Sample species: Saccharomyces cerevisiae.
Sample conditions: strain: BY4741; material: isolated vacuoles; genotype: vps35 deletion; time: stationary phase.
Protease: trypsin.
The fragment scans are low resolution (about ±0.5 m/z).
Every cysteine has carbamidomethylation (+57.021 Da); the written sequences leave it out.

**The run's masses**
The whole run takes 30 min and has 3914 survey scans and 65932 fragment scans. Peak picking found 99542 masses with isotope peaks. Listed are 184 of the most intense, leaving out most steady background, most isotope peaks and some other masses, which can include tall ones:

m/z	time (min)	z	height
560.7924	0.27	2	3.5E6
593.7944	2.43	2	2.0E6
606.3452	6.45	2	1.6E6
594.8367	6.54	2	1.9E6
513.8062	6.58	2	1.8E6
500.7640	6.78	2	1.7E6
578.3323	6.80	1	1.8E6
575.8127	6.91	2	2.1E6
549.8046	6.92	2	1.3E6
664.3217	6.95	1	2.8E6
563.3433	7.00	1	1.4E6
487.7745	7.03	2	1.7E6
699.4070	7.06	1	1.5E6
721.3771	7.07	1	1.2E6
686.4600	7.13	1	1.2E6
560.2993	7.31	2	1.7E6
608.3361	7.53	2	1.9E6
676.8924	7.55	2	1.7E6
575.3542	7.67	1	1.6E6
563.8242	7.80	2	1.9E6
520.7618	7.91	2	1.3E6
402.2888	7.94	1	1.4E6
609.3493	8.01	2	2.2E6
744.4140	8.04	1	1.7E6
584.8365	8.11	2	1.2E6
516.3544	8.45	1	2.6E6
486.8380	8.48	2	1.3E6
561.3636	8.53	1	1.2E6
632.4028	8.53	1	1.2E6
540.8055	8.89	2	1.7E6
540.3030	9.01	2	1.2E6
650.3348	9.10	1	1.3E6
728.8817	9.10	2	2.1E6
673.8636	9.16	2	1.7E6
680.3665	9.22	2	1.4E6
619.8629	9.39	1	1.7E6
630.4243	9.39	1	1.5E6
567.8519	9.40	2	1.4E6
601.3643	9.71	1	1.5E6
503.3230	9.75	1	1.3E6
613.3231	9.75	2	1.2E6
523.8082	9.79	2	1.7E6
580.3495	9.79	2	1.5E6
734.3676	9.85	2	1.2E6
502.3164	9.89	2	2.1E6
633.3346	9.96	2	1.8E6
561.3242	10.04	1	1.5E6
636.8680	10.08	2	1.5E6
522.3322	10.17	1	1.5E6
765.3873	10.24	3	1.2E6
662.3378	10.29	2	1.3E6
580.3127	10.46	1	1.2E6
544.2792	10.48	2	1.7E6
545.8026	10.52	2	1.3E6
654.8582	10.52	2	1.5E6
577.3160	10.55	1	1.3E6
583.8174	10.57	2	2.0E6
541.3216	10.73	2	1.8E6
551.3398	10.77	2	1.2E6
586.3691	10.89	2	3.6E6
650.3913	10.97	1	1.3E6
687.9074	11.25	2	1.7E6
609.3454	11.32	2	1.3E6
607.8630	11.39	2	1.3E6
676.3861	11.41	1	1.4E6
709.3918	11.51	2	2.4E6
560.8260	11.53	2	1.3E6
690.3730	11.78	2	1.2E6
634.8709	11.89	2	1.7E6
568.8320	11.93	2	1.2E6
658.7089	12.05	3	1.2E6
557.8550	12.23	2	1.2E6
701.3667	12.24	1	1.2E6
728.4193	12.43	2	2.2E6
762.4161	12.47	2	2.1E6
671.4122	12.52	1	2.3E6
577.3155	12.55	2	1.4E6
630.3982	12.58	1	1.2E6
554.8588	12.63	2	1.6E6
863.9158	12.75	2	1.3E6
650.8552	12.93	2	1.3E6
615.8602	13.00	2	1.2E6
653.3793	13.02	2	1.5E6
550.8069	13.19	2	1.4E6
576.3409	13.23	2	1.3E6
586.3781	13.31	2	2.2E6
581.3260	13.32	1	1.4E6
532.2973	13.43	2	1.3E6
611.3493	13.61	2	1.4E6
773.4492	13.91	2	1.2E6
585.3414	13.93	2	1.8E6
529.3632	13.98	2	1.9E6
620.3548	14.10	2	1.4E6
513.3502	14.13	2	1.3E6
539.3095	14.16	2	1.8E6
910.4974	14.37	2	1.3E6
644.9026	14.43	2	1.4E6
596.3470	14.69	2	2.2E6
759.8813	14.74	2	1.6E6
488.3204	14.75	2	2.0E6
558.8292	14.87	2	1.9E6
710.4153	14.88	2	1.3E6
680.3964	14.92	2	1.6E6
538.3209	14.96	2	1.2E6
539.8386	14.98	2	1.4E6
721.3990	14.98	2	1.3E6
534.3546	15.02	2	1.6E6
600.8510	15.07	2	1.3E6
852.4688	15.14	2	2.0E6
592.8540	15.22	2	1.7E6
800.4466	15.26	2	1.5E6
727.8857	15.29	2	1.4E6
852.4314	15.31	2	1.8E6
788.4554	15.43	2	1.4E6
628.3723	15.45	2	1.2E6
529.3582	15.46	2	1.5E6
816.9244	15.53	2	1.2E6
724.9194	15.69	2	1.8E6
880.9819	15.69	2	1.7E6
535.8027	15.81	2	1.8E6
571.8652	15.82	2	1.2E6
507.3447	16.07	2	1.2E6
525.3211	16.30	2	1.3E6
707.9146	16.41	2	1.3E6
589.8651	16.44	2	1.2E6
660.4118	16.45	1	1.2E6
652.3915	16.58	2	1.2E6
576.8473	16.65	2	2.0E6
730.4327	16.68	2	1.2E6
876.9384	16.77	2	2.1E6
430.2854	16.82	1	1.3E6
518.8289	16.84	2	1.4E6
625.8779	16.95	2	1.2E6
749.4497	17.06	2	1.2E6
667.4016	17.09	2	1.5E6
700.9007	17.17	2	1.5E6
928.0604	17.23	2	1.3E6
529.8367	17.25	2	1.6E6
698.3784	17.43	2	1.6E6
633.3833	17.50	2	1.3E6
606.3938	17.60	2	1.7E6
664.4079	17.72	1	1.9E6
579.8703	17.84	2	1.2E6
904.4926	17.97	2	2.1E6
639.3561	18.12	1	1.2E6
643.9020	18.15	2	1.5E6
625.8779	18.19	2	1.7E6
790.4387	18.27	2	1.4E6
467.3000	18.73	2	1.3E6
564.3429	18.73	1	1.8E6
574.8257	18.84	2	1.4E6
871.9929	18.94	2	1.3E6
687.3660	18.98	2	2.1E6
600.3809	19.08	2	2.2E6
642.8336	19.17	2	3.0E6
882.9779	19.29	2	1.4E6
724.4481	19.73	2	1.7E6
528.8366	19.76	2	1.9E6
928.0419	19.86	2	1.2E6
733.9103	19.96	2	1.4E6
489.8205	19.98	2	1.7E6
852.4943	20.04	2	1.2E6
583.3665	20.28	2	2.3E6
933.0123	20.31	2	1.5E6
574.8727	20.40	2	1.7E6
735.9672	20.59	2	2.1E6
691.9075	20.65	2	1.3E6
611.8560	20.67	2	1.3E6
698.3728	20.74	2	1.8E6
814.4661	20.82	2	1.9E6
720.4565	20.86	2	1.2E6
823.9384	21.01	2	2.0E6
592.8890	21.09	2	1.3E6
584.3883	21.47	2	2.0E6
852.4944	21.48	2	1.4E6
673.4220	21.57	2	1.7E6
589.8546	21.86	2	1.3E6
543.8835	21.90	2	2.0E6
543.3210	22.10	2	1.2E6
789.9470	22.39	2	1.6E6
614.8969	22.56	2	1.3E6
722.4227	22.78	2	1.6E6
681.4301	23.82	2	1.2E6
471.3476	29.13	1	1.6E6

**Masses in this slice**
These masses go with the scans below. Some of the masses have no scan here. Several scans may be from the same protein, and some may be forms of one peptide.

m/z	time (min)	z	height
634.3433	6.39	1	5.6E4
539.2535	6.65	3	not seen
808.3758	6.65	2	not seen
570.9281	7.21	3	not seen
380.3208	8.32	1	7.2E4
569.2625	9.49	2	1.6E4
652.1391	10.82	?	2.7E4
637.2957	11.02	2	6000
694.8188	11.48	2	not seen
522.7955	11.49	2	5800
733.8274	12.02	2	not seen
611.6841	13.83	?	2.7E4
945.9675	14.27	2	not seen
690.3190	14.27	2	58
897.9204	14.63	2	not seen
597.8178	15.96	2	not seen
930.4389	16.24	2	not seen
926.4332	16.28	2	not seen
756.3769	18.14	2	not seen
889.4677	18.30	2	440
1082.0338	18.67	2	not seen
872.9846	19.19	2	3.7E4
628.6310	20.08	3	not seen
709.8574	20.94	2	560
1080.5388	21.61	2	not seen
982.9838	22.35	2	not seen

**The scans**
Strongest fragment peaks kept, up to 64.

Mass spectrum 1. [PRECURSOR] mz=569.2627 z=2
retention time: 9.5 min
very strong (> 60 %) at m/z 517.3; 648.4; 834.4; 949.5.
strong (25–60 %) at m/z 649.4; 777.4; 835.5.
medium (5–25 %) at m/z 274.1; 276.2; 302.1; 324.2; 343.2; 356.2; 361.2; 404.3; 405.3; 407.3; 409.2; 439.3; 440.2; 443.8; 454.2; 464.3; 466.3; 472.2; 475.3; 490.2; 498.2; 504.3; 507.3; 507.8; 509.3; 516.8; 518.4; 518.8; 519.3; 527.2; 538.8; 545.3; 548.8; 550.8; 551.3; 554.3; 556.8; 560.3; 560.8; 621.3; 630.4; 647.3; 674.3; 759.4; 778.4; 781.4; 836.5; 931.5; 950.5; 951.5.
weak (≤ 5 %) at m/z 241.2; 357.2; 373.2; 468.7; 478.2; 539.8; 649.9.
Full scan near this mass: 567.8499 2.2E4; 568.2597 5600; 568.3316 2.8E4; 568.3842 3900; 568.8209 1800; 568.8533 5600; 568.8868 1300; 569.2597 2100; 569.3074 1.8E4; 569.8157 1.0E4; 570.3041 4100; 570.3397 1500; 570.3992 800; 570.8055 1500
Suggested sequence: STDGEMLQTR (confident)
Peak identities:
* 276.2 = y2+
* 343.2 = b4-H2O+
* 361.2 = b4+
* 404.3 = y3+
* 472.2 = b5-H2O+
* 475.3 = y8++
* 490.2 = b5+
* 517.3 = y4+
* 518.4 = y4+ 13C
* 560.3 = p-H2O++
* 621.3 = b6+
* 630.4 = y5-H2O+
* 648.4 = y5+
* 649.4 = y5+ 13C
* 759.4 = y6-H2O+
* 777.4 = y6+
* 778.4 = y6+ 13C
* 834.4 = y7+
* 835.5 = y7+ 13C
* 931.5 = y8-H2O+
* 949.5 = y8+
* 950.5 = y8+ 13C

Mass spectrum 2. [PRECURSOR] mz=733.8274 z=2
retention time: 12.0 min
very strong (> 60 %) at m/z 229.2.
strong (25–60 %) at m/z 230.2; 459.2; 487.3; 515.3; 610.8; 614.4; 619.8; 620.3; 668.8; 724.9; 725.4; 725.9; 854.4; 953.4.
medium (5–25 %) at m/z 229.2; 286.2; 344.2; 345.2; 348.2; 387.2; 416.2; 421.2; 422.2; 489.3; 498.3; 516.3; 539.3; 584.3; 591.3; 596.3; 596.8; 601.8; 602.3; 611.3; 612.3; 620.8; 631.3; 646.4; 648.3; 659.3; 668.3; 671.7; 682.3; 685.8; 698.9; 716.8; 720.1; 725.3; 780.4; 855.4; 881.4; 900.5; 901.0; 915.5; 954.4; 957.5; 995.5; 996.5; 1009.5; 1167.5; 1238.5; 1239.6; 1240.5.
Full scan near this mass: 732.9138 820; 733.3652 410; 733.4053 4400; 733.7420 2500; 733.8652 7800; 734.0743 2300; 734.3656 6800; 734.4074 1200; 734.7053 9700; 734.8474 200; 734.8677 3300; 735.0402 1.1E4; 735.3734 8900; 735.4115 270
Suggested sequence: AGDSQGDHLQNDPL (confident)
Peak identities:
* 229.2 = y2+
* 344.2 = y3+
* 459.2 = b5+
* 498.3 = b6-H2O+
* 516.3 = b6+
* 619.8 = b12++
* 631.3 = b7+
* 724.9 = p-H2O++
* 881.4 = b9+
* 1009.5 = b10+
* 1238.5 = b12+

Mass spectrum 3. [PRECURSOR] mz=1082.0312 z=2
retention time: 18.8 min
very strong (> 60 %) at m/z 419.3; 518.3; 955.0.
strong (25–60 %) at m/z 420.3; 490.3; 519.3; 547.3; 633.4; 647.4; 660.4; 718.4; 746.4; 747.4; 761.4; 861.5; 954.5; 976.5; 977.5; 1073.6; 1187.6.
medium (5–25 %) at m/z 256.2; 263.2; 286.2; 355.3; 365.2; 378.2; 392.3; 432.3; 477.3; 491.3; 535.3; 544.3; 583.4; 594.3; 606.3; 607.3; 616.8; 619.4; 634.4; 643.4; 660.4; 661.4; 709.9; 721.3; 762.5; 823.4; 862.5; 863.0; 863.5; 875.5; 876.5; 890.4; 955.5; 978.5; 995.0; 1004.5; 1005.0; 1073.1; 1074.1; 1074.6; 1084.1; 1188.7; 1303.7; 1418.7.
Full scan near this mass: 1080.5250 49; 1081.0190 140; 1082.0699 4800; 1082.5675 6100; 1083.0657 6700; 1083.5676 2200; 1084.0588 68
Suggested sequence: unassigned

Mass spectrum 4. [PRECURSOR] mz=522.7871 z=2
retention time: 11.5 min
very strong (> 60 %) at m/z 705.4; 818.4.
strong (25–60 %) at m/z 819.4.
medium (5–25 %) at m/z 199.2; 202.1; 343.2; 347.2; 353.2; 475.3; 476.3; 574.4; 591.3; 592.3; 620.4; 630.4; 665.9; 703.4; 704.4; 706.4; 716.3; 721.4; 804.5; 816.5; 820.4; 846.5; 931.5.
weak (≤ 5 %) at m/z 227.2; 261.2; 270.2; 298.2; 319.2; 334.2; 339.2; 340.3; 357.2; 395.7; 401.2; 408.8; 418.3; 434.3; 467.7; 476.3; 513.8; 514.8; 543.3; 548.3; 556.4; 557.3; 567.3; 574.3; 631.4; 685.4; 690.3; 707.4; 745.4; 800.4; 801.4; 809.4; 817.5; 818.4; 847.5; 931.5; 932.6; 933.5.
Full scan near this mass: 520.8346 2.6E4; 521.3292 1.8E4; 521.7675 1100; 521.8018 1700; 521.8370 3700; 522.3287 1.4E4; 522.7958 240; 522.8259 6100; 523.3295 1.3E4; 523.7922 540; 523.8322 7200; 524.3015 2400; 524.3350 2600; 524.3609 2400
Suggested sequence: IILNDEATR (confident)
Peak identities:
* 199.2 = a2+
* 227.2 = b2+
* 340.3 = b3+
* 347.2 = y3+
* 476.3 = y4+
* 574.3 = y5-NH3+
* 591.3 = y5+
* 592.3 = y5+ 13C
* 705.4 = y6+
* 706.4 = y6+ 13C
* 800.4 = y7-H2O+
* 801.4 = y7-NH3+
* 818.4 = y7+
* 819.4 = y7+ 13C
* 931.5 = y8+

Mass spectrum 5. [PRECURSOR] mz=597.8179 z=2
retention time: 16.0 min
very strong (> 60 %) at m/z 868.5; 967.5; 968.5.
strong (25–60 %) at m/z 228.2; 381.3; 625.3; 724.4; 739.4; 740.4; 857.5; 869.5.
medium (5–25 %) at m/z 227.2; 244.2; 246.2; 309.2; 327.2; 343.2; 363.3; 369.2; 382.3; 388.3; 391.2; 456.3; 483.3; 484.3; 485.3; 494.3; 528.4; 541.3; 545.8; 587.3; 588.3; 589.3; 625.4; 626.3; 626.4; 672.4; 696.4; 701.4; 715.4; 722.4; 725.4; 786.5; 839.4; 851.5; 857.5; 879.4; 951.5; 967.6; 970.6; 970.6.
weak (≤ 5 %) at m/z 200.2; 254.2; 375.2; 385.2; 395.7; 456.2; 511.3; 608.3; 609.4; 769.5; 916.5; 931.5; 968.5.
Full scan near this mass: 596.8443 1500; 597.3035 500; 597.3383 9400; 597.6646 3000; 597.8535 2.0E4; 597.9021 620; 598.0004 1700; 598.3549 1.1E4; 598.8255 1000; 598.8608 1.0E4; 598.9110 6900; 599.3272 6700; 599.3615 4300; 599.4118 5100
Suggested sequence: NIVENMLHPK (confident)
Peak identities:
* 200.2 = a2+
* 227.2 = y2-NH3+
* 228.2 = b2+
* 244.2 = y2+
* 309.2 = b3-H2O+
* 327.2 = b3+
* 363.3 = y3-H2O+
* 381.3 = y3+
* 382.3 = y3+ 13C
* 456.3 = b4+
* 484.3 = y8++
* 494.3 = y4+
* 608.3 = y5-NH3+
* 625.3 = y5+
* 701.4 = b6+
* 722.4 = y6-NH3+
* 739.4 = y6+
* 740.4 = y6+ 13C
* 786.5 = a7+
* 851.5 = y7-NH3+
* 868.5 = y7+
* 869.5 = y7+ 13C
* 951.5 = b8+
* 967.5 = y8+

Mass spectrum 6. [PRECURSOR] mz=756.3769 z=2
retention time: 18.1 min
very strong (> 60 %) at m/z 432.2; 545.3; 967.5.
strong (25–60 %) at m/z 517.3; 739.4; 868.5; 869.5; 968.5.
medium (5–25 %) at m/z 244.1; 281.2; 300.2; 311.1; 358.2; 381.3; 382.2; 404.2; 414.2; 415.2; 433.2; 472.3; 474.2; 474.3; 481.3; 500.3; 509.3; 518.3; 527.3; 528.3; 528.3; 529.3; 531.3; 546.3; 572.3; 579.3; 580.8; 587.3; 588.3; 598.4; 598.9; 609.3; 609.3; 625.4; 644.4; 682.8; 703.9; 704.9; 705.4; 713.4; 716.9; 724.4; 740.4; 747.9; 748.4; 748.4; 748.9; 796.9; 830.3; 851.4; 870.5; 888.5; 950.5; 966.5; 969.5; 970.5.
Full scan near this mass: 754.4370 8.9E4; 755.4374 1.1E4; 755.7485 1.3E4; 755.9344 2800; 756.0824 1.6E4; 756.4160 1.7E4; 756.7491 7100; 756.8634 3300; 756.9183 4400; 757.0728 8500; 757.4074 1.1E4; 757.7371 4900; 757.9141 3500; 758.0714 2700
Compared with scan 5, the neutral mass is about 317.12 Da heavier. The peaks in common include scan 5's y2+, y3+, y5+, y6+, y7+ and y8+. Moved by the same mass: scan 5's b2+ to 545.3 (b5+ here), b3+ to 644.4 (b6+ here).
Suggested sequence: STENIVENMLHPK (confident)
Peak identities:
* 244.1 = y2+
* 300.2 = b3-H2O+
* 381.3 = y3+
* 404.2 = a4+
* 414.2 = b4-H2O+
* 432.2 = b4+
* 433.2 = b4+ 13C
* 517.3 = a5+
* 527.3 = b5-H2O+
* 528.3 = b5-NH3+
* 545.3 = b5+
* 546.3 = b5+ 13C
* 625.4 = y5+
* 644.4 = b6+
* 739.4 = y6+
* 740.4 = y6+ 13C
* 851.4 = y7-NH3+
* 868.5 = y7+
* 950.5 = y8-NH3+
* 967.5 = y8+
* 968.5 = y8+ 13C

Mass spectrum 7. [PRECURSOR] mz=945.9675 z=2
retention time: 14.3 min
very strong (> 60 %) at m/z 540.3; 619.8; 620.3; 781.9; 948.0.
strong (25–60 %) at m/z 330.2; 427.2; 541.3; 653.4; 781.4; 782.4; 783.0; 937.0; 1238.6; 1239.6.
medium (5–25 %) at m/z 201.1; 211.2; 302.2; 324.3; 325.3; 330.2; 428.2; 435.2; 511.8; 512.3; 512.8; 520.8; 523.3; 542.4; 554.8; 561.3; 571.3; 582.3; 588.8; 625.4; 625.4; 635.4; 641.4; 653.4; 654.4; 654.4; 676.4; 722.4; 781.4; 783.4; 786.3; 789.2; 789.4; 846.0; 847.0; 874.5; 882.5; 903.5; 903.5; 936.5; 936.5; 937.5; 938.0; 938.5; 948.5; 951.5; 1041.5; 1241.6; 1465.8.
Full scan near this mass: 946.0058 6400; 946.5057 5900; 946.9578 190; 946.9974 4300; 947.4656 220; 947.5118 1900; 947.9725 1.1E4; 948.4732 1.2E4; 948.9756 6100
Suggested sequence: [Acetyl]-SAEPLLPTHNGSQGGEVR (confident)
Peak identities:
* 201.1 = b2+
* 302.2 = a3+
* 330.2 = b3+
* 427.2 = b4+
* 428.2 = b4+ 13C
* 511.8 = y10-H2O++
* 512.3 = a5+
* 520.8 = y10++
* 523.3 = b5-NH3+
* 540.3 = b5+
* 571.3 = y11++ or b11-H2O++
* 619.8 = y12++
* 625.4 = a6+
* 635.4 = b6-H2O+
* 653.4 = b6+
* 654.4 = b6+ 13C
* 676.4 = y13++
* 722.4 = a7+
* 781.4 = y15++
* 789.4 = y8+
* 846.0 = y16++
* 903.5 = y9+
* 937.0 = p-H2O++
* 1238.6 = y12+

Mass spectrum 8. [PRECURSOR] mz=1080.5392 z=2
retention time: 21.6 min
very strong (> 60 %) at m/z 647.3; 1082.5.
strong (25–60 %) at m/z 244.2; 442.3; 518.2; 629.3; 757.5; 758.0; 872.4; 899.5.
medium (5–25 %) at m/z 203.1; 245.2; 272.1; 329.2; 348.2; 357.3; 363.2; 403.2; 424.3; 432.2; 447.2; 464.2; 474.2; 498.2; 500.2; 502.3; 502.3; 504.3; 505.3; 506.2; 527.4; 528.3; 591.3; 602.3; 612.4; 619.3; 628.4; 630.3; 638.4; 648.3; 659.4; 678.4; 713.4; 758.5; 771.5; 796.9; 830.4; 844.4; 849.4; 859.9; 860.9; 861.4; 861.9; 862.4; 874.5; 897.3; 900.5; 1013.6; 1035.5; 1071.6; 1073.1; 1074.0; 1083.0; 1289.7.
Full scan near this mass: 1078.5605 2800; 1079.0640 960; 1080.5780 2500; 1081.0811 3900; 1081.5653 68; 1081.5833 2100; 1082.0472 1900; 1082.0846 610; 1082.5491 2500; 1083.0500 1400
Suggested sequence: SDSLDEPGAYLIEENVALPK (confident)
Peak identities:
* 203.1 = b2+
* 244.2 = y2+
* 272.1 = b3-H2O+
* 357.3 = y3+
* 403.2 = b4+
* 500.2 = b5-H2O+
* 518.2 = b5+
* 527.4 = y5+
* 619.3 = a6+
* 629.3 = b6-H2O+
* 630.3 = b6-H2O+ 13C
* 647.3 = b6+
* 648.3 = b6+ 13C
* 757.5 = y14++
* 844.4 = a9+
* 872.4 = b9+
* 899.5 = y8+
* 900.5 = y8+ 13C
* 1035.5 = b10+
* 1071.6 = p-H2O++

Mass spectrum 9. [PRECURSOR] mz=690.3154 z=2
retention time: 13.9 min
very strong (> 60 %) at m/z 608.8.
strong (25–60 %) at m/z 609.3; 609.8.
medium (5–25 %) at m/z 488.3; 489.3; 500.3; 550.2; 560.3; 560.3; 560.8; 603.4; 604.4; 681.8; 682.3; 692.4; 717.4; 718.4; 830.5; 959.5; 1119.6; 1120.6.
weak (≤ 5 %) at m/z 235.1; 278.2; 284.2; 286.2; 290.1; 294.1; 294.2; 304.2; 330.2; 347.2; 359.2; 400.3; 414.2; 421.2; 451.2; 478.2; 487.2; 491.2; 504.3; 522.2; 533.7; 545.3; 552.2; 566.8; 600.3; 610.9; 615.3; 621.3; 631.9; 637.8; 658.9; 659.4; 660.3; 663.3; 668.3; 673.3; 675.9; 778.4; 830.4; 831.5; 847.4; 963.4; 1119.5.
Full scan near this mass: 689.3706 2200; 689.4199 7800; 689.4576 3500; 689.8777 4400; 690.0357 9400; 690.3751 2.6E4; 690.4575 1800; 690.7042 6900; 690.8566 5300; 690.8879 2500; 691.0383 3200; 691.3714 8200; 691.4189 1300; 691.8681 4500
Suggested sequence: YPCEINDALER (confident)
Peak identities:
* 286.2 = y2-H2O+
* 304.2 = y2+
* 359.2 = y6++
* 400.3 = y3-NH3+
* 421.2 = b3+
* 488.3 = y4+
* 522.2 = a4+
* 550.2 = b4+
* 560.3 = y9++
* 603.4 = y5+
* 608.8 = y10++
* 663.3 = b5+
* 717.4 = y6+
* 718.4 = y6+ 13C
* 830.5 = y7+
* 831.5 = y7+ 13C
* 959.5 = y8+
* 963.4 = b8+
* 1119.6 = y9+
* 1120.6 = y9+ 13C

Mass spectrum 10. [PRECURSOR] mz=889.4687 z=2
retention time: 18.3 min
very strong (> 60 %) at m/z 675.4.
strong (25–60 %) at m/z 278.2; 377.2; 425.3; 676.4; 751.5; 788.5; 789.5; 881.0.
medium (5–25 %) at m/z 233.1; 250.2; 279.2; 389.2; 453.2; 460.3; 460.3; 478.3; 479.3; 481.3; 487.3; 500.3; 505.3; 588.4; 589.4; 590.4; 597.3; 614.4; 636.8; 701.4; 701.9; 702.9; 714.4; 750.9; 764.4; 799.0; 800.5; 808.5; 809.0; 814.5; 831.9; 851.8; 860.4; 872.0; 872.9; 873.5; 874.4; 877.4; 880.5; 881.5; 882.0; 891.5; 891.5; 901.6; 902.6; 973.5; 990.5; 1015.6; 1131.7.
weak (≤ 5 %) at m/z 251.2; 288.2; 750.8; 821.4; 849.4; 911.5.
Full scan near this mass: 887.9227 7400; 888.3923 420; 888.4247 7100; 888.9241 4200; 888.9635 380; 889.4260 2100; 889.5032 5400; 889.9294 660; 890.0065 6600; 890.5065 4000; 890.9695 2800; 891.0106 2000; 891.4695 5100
Suggested sequence: YNVTGNDLLISYHIR (fairly confident)
Peak identities:
* 250.2 = a2+
* 278.2 = b2+
* 288.2 = y2+
* 377.2 = b3+
* 425.3 = y3+
* 460.3 = b4-H2O+
* 478.3 = b4+
* 479.3 = b4+ 13C
* 588.4 = y4+
* 589.4 = y4+ 13C
* 675.4 = y5+
* 676.4 = y5+ 13C
* 701.4 = y12++
* 750.9 = y13++
* 764.4 = b7+
* 788.5 = y6+
* 849.4 = a8+
* 860.4 = b8-NH3+
* 877.4 = b8+
* 880.5 = p-H2O++
* 901.6 = y7+
* 902.6 = y7+ 13C
* 973.5 = b9-NH3+
* 990.5 = b9+

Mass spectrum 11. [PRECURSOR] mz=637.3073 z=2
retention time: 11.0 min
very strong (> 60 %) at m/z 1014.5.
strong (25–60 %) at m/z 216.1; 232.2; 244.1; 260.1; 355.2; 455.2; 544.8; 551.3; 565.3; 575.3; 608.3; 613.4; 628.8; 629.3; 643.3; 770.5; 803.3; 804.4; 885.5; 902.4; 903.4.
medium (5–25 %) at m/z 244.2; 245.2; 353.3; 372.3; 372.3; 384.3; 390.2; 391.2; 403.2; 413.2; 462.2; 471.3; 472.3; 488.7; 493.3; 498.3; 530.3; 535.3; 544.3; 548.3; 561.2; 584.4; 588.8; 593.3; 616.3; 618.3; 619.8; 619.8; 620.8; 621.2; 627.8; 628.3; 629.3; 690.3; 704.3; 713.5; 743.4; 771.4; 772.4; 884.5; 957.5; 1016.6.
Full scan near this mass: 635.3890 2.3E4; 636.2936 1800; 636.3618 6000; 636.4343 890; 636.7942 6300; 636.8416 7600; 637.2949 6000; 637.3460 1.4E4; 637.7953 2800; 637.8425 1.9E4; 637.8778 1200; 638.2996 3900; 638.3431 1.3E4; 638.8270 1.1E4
Suggested sequence: CVEN[Deamidated]GELVQPK (fairly confident)
Peak identities:
* 232.2 = a2+
* 244.1 = y2+
* 260.1 = b2+
* 355.2 = y3-NH3+
* 372.3 = y3+
* 471.3 = y4+
* 544.3 = b5-NH3+
* 561.2 = b5+
* 584.4 = y5+
* 628.3 = p-H2O++
* 690.3 = b6+
* 713.5 = y6+
* 770.5 = y7+
* 771.4 = y7+ 13C
* 803.3 = b7+
* 884.5 = b8-H2O+
* 885.5 = y8+
* 902.4 = b8+
* 1014.5 = y9+

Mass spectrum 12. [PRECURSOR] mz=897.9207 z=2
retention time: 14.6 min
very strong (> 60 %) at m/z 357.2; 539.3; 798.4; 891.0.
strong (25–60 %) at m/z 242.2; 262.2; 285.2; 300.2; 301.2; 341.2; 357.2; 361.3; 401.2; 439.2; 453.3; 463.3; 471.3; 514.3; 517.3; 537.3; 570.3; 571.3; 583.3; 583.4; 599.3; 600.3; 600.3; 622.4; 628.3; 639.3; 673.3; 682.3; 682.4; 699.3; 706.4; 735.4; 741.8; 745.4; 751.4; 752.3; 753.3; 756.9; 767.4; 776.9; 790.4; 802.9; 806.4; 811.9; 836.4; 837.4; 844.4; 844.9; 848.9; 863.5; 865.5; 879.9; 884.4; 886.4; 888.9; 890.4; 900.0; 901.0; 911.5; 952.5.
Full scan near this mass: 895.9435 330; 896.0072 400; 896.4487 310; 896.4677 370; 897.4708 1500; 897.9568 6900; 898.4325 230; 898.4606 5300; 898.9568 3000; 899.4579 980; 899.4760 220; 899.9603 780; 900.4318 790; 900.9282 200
Suggested sequence: IQDIEAQLGQCYNDK (confident)
Peak identities:
* 242.2 = b2+
* 262.2 = y2+
* 357.2 = b3+
* 453.3 = b4-NH3+
* 539.3 = y4+
* 599.3 = b5+
* 699.3 = y5+
* 798.4 = b7+
* 884.4 = y7+
* 888.9 = p-H2O++
* 911.5 = b8+

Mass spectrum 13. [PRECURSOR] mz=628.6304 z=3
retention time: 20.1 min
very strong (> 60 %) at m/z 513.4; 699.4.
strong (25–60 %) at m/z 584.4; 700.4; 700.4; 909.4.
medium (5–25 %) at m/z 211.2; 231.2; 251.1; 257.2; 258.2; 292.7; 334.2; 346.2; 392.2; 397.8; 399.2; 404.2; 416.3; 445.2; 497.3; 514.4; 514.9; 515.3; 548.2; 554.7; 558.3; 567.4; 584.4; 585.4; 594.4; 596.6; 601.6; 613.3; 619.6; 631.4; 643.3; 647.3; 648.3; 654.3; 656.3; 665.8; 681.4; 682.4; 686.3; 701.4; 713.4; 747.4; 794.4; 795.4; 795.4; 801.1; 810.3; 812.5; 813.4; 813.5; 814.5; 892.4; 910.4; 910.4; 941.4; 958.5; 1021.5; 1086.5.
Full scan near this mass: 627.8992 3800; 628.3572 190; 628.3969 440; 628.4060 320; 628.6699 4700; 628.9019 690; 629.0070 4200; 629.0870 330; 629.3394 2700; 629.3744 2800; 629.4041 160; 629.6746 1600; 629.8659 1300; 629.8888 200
Suggested sequence: VMESEAFDYLDAPIQR (confident)
Peak identities:
* 231.2 = b2+
* 257.2 = y4++
* 292.7 = y5++
* 416.3 = y3+
* 513.4 = y4+
* 514.4 = y4+ 13C
* 548.2 = a5+
* 558.3 = b5-H2O+
* 567.4 = y5-NH3+
* 584.4 = y5+
* 585.4 = y5+ 13C
* 619.6 = y10++
* 647.3 = b6+
* 681.4 = y6-H2O+
* 686.3 = b12++
* 699.4 = y6+
* 700.4 = y6+ 13C
* 794.4 = b7+
* 795.4 = b7+ 13C
* 812.5 = y7+
* 813.4 = y7+ 13C
* 909.4 = b8+
* 910.4 = b8+ 13C
* 958.5 = y8-NH3+

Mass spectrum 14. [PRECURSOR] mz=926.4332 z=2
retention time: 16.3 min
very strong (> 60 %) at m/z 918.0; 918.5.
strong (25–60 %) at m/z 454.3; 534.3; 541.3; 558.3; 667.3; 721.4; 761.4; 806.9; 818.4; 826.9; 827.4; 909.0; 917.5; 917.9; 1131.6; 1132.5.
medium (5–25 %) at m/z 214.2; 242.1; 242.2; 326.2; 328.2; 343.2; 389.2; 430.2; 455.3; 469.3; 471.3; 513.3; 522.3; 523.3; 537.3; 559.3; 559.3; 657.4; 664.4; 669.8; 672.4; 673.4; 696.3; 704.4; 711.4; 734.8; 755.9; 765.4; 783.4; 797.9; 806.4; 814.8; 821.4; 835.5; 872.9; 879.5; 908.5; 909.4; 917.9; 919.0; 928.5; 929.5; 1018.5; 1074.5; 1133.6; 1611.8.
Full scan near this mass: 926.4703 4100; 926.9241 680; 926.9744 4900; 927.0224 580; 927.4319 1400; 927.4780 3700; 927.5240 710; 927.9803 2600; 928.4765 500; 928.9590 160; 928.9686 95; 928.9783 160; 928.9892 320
Suggested sequence: QITQSYGFYTECLNK (confident)
Peak identities:
* 214.2 = a2+
* 242.1 = b2+
* 326.2 = b3-NH3+
* 343.2 = b3+
* 454.3 = b4-NH3+
* 455.3 = b4-NH3+ 13C
* 471.3 = b4+
* 534.3 = y4+
* 541.3 = b5-NH3+
* 558.3 = b5+
* 559.3 = b5+ 13C
* 704.4 = b6-NH3+
* 721.4 = b6+
* 761.4 = b7-NH3+
* 908.5 = b8-NH3+
* 917.5 = p-H2O++
* 1074.5 = y8+
* 1131.6 = y9+
* 1132.5 = y9+ 13C

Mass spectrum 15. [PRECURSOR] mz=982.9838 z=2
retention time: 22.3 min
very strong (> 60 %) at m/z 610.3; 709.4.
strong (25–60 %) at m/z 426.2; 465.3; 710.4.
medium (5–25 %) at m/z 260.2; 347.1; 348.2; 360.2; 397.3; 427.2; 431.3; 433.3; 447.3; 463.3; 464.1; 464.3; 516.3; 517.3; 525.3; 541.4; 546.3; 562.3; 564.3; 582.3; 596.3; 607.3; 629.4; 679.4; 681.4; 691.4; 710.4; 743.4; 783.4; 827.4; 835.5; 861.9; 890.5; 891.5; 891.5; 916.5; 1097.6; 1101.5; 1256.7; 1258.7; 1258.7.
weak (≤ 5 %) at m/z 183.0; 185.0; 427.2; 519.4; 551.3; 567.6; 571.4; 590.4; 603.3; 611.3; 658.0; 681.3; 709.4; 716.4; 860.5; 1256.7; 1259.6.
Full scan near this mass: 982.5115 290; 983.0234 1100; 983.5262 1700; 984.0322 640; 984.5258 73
Suggested sequence: ALYDFVPENPEMEVALK (fairly confident)
Peak identities:
* 260.2 = y2+
* 348.2 = b3+
* 463.3 = b4+
* 541.4 = y5-H2O+
* 582.3 = a5+
* 610.3 = b5+
* 611.3 = b5+ 13C
* 681.4 = a6+
* 691.4 = b6-H2O+
* 709.4 = b6+
* 916.5 = y8+
* 1256.7 = y11+
* 1258.7 = b11-NH3+
* 1259.6 = b11-NH3+ 13C

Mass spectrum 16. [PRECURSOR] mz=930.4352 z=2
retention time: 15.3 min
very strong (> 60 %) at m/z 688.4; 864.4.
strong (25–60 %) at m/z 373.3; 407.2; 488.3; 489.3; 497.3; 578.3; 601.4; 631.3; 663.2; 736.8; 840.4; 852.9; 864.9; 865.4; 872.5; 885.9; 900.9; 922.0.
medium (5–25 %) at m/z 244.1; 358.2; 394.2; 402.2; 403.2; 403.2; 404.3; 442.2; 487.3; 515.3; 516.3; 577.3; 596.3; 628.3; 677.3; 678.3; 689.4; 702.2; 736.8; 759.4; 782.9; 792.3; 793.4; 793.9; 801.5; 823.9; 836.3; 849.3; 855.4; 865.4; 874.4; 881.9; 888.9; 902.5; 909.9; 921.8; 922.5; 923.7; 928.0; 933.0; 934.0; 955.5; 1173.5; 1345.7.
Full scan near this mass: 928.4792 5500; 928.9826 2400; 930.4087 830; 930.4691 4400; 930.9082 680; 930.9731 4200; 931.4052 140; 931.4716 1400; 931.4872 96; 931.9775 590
Suggested sequence: GDTQIDEDNAISLDPTR (confident)
Peak identities:
* 373.3 = y3+
* 402.2 = b4+
* 487.3 = a5+
* 488.3 = y4+
* 497.3 = b5-H2O+
* 515.3 = b5+
* 601.4 = y5+
* 688.4 = y6+
* 689.4 = y6+ 13C
* 759.4 = b7+
* 793.9 = y14++
* 801.5 = y7+
* 872.5 = y8+
* 874.4 = b8+
* 1345.7 = y12+

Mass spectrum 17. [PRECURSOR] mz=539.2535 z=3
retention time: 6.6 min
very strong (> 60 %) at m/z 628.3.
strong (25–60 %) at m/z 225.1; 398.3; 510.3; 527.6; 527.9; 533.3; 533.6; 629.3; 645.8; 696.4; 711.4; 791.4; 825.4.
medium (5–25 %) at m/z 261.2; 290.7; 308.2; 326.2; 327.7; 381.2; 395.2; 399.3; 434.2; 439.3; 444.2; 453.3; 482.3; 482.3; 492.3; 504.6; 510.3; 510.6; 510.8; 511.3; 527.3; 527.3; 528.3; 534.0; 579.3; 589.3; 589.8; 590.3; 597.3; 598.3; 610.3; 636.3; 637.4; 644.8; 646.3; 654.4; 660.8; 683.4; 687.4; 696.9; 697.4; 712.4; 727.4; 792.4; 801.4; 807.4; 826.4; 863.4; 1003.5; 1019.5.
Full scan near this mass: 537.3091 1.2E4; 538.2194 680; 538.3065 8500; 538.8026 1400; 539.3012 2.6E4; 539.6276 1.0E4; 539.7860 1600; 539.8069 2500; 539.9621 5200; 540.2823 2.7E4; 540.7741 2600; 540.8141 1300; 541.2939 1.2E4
Suggested sequence: SHTIASGGNYTEHNK (confident)
Peak identities:
* 225.1 = b2+
* 261.2 = y2+
* 308.2 = b3-H2O+
* 326.2 = b3+
* 327.7 = b7++
* 381.2 = y3-NH3+
* 398.3 = y3+
* 399.3 = y3+ 13C
* 439.3 = b4+
* 453.3 = y7++
* 492.3 = b5-H2O+
* 510.3 = b5+ or y9++
* 527.3 = y4+
* 533.6 = p-H2O+++
* 579.3 = b6-H2O+
* 589.3 = y11++
* 597.3 = b6+
* 628.3 = y5+
* 629.3 = y5+ 13C
* 636.3 = b7-H2O+
* 645.8 = y12++
* 654.4 = b7+
* 696.4 = y13++
* 711.4 = b8+
* 791.4 = y6+
* 792.4 = y6+ 13C
* 807.4 = b9-H2O+
* 825.4 = b9+
* 826.4 = b9+ 13C
* 1019.5 = y9+

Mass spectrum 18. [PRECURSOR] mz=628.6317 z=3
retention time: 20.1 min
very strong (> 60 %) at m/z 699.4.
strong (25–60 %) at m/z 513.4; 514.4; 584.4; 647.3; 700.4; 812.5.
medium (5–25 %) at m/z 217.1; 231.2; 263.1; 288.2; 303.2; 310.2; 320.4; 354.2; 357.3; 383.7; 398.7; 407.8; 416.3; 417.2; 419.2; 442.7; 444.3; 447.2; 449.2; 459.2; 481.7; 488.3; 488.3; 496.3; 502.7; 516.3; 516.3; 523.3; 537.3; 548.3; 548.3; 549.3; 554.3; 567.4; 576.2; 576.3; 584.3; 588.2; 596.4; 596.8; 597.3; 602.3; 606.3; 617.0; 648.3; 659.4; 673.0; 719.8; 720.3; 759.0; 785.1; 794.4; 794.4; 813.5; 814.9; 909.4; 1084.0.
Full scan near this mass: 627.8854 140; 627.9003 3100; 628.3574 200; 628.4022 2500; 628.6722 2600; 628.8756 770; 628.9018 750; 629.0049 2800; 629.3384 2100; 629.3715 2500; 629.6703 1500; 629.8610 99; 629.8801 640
Same precursor as scan 13 and at about the same time. Shared peaks include that scan's b6+, b7+, b8+, y3+, y4+, y5+, y6+ and y7+.
Suggested sequence: VMESEAFDYLDAPIQR (confident)
Peak identities:
* 231.2 = b2+
* 303.2 = y2+
* 416.3 = y3+
* 419.2 = a4+
* 447.2 = b4+
* 488.3 = y8++
* 496.3 = y4-NH3+
* 513.4 = y4+
* 548.3 = a5+
* 567.4 = y5-NH3+
* 576.3 = b5+
* 584.4 = y5+
* 647.3 = b6+
* 648.3 = b6+ 13C
* 699.4 = y6+
* 700.4 = y6+ 13C
* 794.4 = b7+
* 812.5 = y7+
* 813.5 = y7+ 13C
* 909.4 = b8+

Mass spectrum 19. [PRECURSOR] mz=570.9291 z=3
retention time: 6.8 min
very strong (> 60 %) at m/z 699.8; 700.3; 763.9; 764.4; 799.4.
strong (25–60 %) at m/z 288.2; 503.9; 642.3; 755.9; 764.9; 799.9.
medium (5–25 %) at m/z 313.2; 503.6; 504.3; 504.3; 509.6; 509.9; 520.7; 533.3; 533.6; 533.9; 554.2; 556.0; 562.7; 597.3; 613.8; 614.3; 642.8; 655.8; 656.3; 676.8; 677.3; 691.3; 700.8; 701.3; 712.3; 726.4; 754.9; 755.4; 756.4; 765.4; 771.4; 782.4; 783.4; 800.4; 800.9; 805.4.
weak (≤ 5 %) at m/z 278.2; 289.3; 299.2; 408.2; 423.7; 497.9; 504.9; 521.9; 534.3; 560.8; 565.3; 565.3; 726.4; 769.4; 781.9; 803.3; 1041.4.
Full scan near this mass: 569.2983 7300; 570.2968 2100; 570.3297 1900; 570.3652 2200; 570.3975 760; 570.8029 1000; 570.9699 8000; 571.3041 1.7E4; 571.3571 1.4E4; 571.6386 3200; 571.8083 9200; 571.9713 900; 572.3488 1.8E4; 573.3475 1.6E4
Suggested sequence: LAQN[Deamidated]GNRDDEGHDIR (fairly confident); LAQNGN[Deamidated]RDDEGHDIR (doubtful)
Peak identities (top candidate):
* 288.2 = y2+
* 313.2 = b3+
* 509.6 = y13+++
* 533.6 = y14+++
* 597.3 = y5+
* 613.8 = y10++
* 642.3 = y11++
* 699.8 = y12++
* 712.3 = b13++
* 726.4 = y6+
* 754.9 = y13-H2O++
* 755.4 = b7+
* 763.9 = y13++
* 799.4 = y14++

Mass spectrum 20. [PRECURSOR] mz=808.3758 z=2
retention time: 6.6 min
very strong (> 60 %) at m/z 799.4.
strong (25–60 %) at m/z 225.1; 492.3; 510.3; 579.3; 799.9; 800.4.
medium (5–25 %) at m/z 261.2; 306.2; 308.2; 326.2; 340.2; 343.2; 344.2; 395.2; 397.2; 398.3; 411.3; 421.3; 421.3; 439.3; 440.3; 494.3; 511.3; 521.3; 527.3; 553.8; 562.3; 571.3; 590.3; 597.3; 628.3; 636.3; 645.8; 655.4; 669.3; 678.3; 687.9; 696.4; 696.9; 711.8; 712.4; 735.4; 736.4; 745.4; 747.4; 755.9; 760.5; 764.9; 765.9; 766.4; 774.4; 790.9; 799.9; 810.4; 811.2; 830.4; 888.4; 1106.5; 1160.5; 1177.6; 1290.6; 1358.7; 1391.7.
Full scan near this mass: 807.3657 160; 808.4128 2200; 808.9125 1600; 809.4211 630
Same neutral mass as scan 17, in a different charge state and at about the same time. Shared peaks include that scan's b4+, b6+, y2+, y3+, y4+, y5+, y12++ and y13++.
Suggested sequence: SHTIASGGNYTEHNK (confident)
Peak identities:
* 225.1 = b2+
* 261.2 = y2+
* 308.2 = b3-H2O+
* 326.2 = b3+
* 398.3 = y3+
* 411.3 = a4+
* 421.3 = b4-H2O+
* 439.3 = b4+
* 492.3 = b5-H2O+
* 510.3 = b5+
* 511.3 = b5+ 13C
* 527.3 = y4+
* 553.8 = y10++
* 579.3 = b6-H2O+
* 597.3 = b6+
* 628.3 = y5+
* 636.3 = b7-H2O+
* 645.8 = y12++
* 678.3 = b13++
* 696.4 = y13++
* 735.4 = b14++
* 755.9 = y14-H2O++
* 764.9 = y14++
* 774.4 = y6-NH3+
* 799.4 = p-H2O++
* 888.4 = y7-NH3+
* 1106.5 = y10+
* 1160.5 = y11-NH3+
* 1177.6 = y11+
* 1290.6 = y12+
* 1391.7 = y13+

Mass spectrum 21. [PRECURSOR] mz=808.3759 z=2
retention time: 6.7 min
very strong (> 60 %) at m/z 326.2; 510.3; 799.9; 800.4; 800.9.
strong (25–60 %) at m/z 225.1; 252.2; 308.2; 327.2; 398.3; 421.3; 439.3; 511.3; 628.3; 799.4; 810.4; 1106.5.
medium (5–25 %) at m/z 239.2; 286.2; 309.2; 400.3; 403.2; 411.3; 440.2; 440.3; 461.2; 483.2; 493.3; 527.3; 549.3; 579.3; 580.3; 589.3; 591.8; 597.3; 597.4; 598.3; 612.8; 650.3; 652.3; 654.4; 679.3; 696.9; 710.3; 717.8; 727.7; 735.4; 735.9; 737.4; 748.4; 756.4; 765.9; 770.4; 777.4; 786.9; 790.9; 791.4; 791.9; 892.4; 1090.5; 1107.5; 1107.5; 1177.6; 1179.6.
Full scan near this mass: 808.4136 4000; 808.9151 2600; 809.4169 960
Same precursor as scan 20 and at about the same time. Shared peaks include scan 20's b4+, b5+, b6+, y3+, y4+, y5+, y10+ and y11+.
Suggested sequence: SHTIASGGNYTEHNK (confident)
Peak identities:
* 225.1 = b2+
* 308.2 = b3-H2O+
* 326.2 = b3+
* 398.3 = y3+
* 411.3 = a4+
* 421.3 = b4-H2O+
* 439.3 = b4+
* 440.2 = b4+ 13C
* 510.3 = b5+
* 527.3 = y4+
* 579.3 = b6-H2O+
* 589.3 = y11++
* 597.3 = b6+
* 628.3 = y5+
* 654.4 = b7+
* 791.4 = y6+
* 799.4 = p-H2O++
* 1106.5 = y10+
* 1107.5 = y10+ 13C
* 1177.6 = y11+

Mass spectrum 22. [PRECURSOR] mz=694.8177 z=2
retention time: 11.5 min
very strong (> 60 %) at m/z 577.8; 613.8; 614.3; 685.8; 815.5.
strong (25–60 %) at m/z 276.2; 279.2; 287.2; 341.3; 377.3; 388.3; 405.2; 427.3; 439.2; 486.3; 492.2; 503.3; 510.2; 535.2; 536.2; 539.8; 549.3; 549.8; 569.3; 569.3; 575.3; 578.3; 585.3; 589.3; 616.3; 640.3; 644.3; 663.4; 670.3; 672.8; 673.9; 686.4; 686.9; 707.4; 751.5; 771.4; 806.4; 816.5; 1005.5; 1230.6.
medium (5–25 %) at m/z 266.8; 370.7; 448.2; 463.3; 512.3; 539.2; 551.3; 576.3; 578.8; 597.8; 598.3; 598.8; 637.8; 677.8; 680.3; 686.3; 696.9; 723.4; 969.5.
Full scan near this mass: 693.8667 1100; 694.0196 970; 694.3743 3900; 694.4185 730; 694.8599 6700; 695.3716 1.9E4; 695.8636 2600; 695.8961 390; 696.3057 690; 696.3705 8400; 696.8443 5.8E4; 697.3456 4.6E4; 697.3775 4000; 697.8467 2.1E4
Suggested sequence: none found

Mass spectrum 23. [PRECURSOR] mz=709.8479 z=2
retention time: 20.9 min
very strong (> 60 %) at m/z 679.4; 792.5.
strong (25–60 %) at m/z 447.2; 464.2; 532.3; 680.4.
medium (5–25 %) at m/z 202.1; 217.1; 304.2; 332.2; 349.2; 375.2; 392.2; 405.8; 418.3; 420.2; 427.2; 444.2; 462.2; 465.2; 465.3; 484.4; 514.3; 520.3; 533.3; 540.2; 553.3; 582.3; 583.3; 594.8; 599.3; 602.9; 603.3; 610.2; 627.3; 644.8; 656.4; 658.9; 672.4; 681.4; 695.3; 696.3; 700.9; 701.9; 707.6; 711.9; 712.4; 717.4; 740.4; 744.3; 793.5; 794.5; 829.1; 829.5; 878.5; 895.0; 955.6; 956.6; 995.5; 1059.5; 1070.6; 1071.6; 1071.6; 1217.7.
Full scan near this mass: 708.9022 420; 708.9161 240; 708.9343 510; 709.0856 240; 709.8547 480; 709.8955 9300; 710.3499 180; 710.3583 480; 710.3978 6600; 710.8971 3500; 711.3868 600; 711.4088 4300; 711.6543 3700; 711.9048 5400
Suggested sequence: SNFDYLFNSAIK (confident)
Peak identities:
* 202.1 = b2+
* 332.2 = b3-NH3+
* 349.2 = b3+
* 418.3 = y4+
* 447.2 = b4-NH3+
* 464.2 = b4+
* 514.3 = y5-H2O+
* 532.3 = y5+
* 533.3 = y5+ 13C
* 599.3 = a5+
* 610.2 = b5-NH3+
* 627.3 = b5+
* 679.4 = y6+
* 680.4 = y6+ 13C
* 700.9 = p-H2O++
* 712.4 = a6+
* 740.4 = b6+
* 792.5 = y7+
* 793.5 = y7+ 13C
* 955.6 = y8+
* 956.6 = y8+ 13C
* 1070.6 = y9+
* 1217.7 = y10+

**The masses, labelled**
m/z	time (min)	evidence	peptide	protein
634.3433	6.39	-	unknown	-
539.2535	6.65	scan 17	SHTIASGGNYTEHNK	COT1
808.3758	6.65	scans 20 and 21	SHTIASGGNYTEHNK	COT1
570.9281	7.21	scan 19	LAQN[Deamidated]GNRDDEGHDIR (site uncertain)	DSC3
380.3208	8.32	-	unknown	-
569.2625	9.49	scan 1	STDGEMLQTR	NFU1
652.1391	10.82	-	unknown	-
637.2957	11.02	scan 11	CVEN[Deamidated]GELVQPK	HHO1
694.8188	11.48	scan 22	unknown	-
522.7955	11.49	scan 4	IILNDEATR	YDL206W
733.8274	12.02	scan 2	AGDSQGDHLQNDPL	COT1
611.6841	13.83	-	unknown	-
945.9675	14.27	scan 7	[Acetyl]-SAEPLLPTHNGSQGGEVR	DSC3
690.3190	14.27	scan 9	YPCEINDALER	YDL206W
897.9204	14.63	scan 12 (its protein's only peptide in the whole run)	IQDIEAQLGQCYNDK	JAC1 (rests on one peptide)
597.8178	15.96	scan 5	NIVENMLHPK	ARA1
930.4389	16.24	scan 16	GDTQIDEDNAISLDPTR	YDL206W
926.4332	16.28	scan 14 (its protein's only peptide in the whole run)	QITQSYGFYTECLNK	PPG1 (rests on one peptide)
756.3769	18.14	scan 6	STENIVENMLHPK	ARA1
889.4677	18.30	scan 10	YNVTGNDLLISYHIR	ARA1
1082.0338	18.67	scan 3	unknown	-
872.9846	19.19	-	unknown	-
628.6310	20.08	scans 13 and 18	VMESEAFDYLDAPIQR	PDB1
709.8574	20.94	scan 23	SNFDYLFNSAIK	HHO1
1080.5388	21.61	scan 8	SDSLDEPGAYLIEENVALPK	PRM8
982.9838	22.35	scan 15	ALYDFVPENPEMEVALK	PEX13

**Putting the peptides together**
- Scans 2, 17, 20 and 21: 2 peptides of Vacuolar zinc transporter COT1 (COT1, P32798). These scans cover residues 220-234 and 393-406 of its 439 residues.
- Scans 4, 9 and 16: 3 peptides of Putative cation exchanger YDL206W (YDL206W, Q12424). These scans cover residues 204-214, 256-272 and 434-442 of its 762 residues.
- Scans 5, 6 and 10: 3 peptides of D-arabinose dehydrogenase [NAD(P)+] heavy chain (ARA1, P38115). These scans cover residues 7-19 and 263-277 of its 344 residues.
- Scans 7 and 19: 2 peptides of DSC E3 ubiquitin ligase complex subunit 3 (DSC3, Q12015). These scans cover residues 2-19 and 189-203 of its 292 residues.
- Scans 11 and 23: 2 peptides of Histone H1 (HHO1, P53551). These scans cover residues 218-229 and 231-241 of its 258 residues.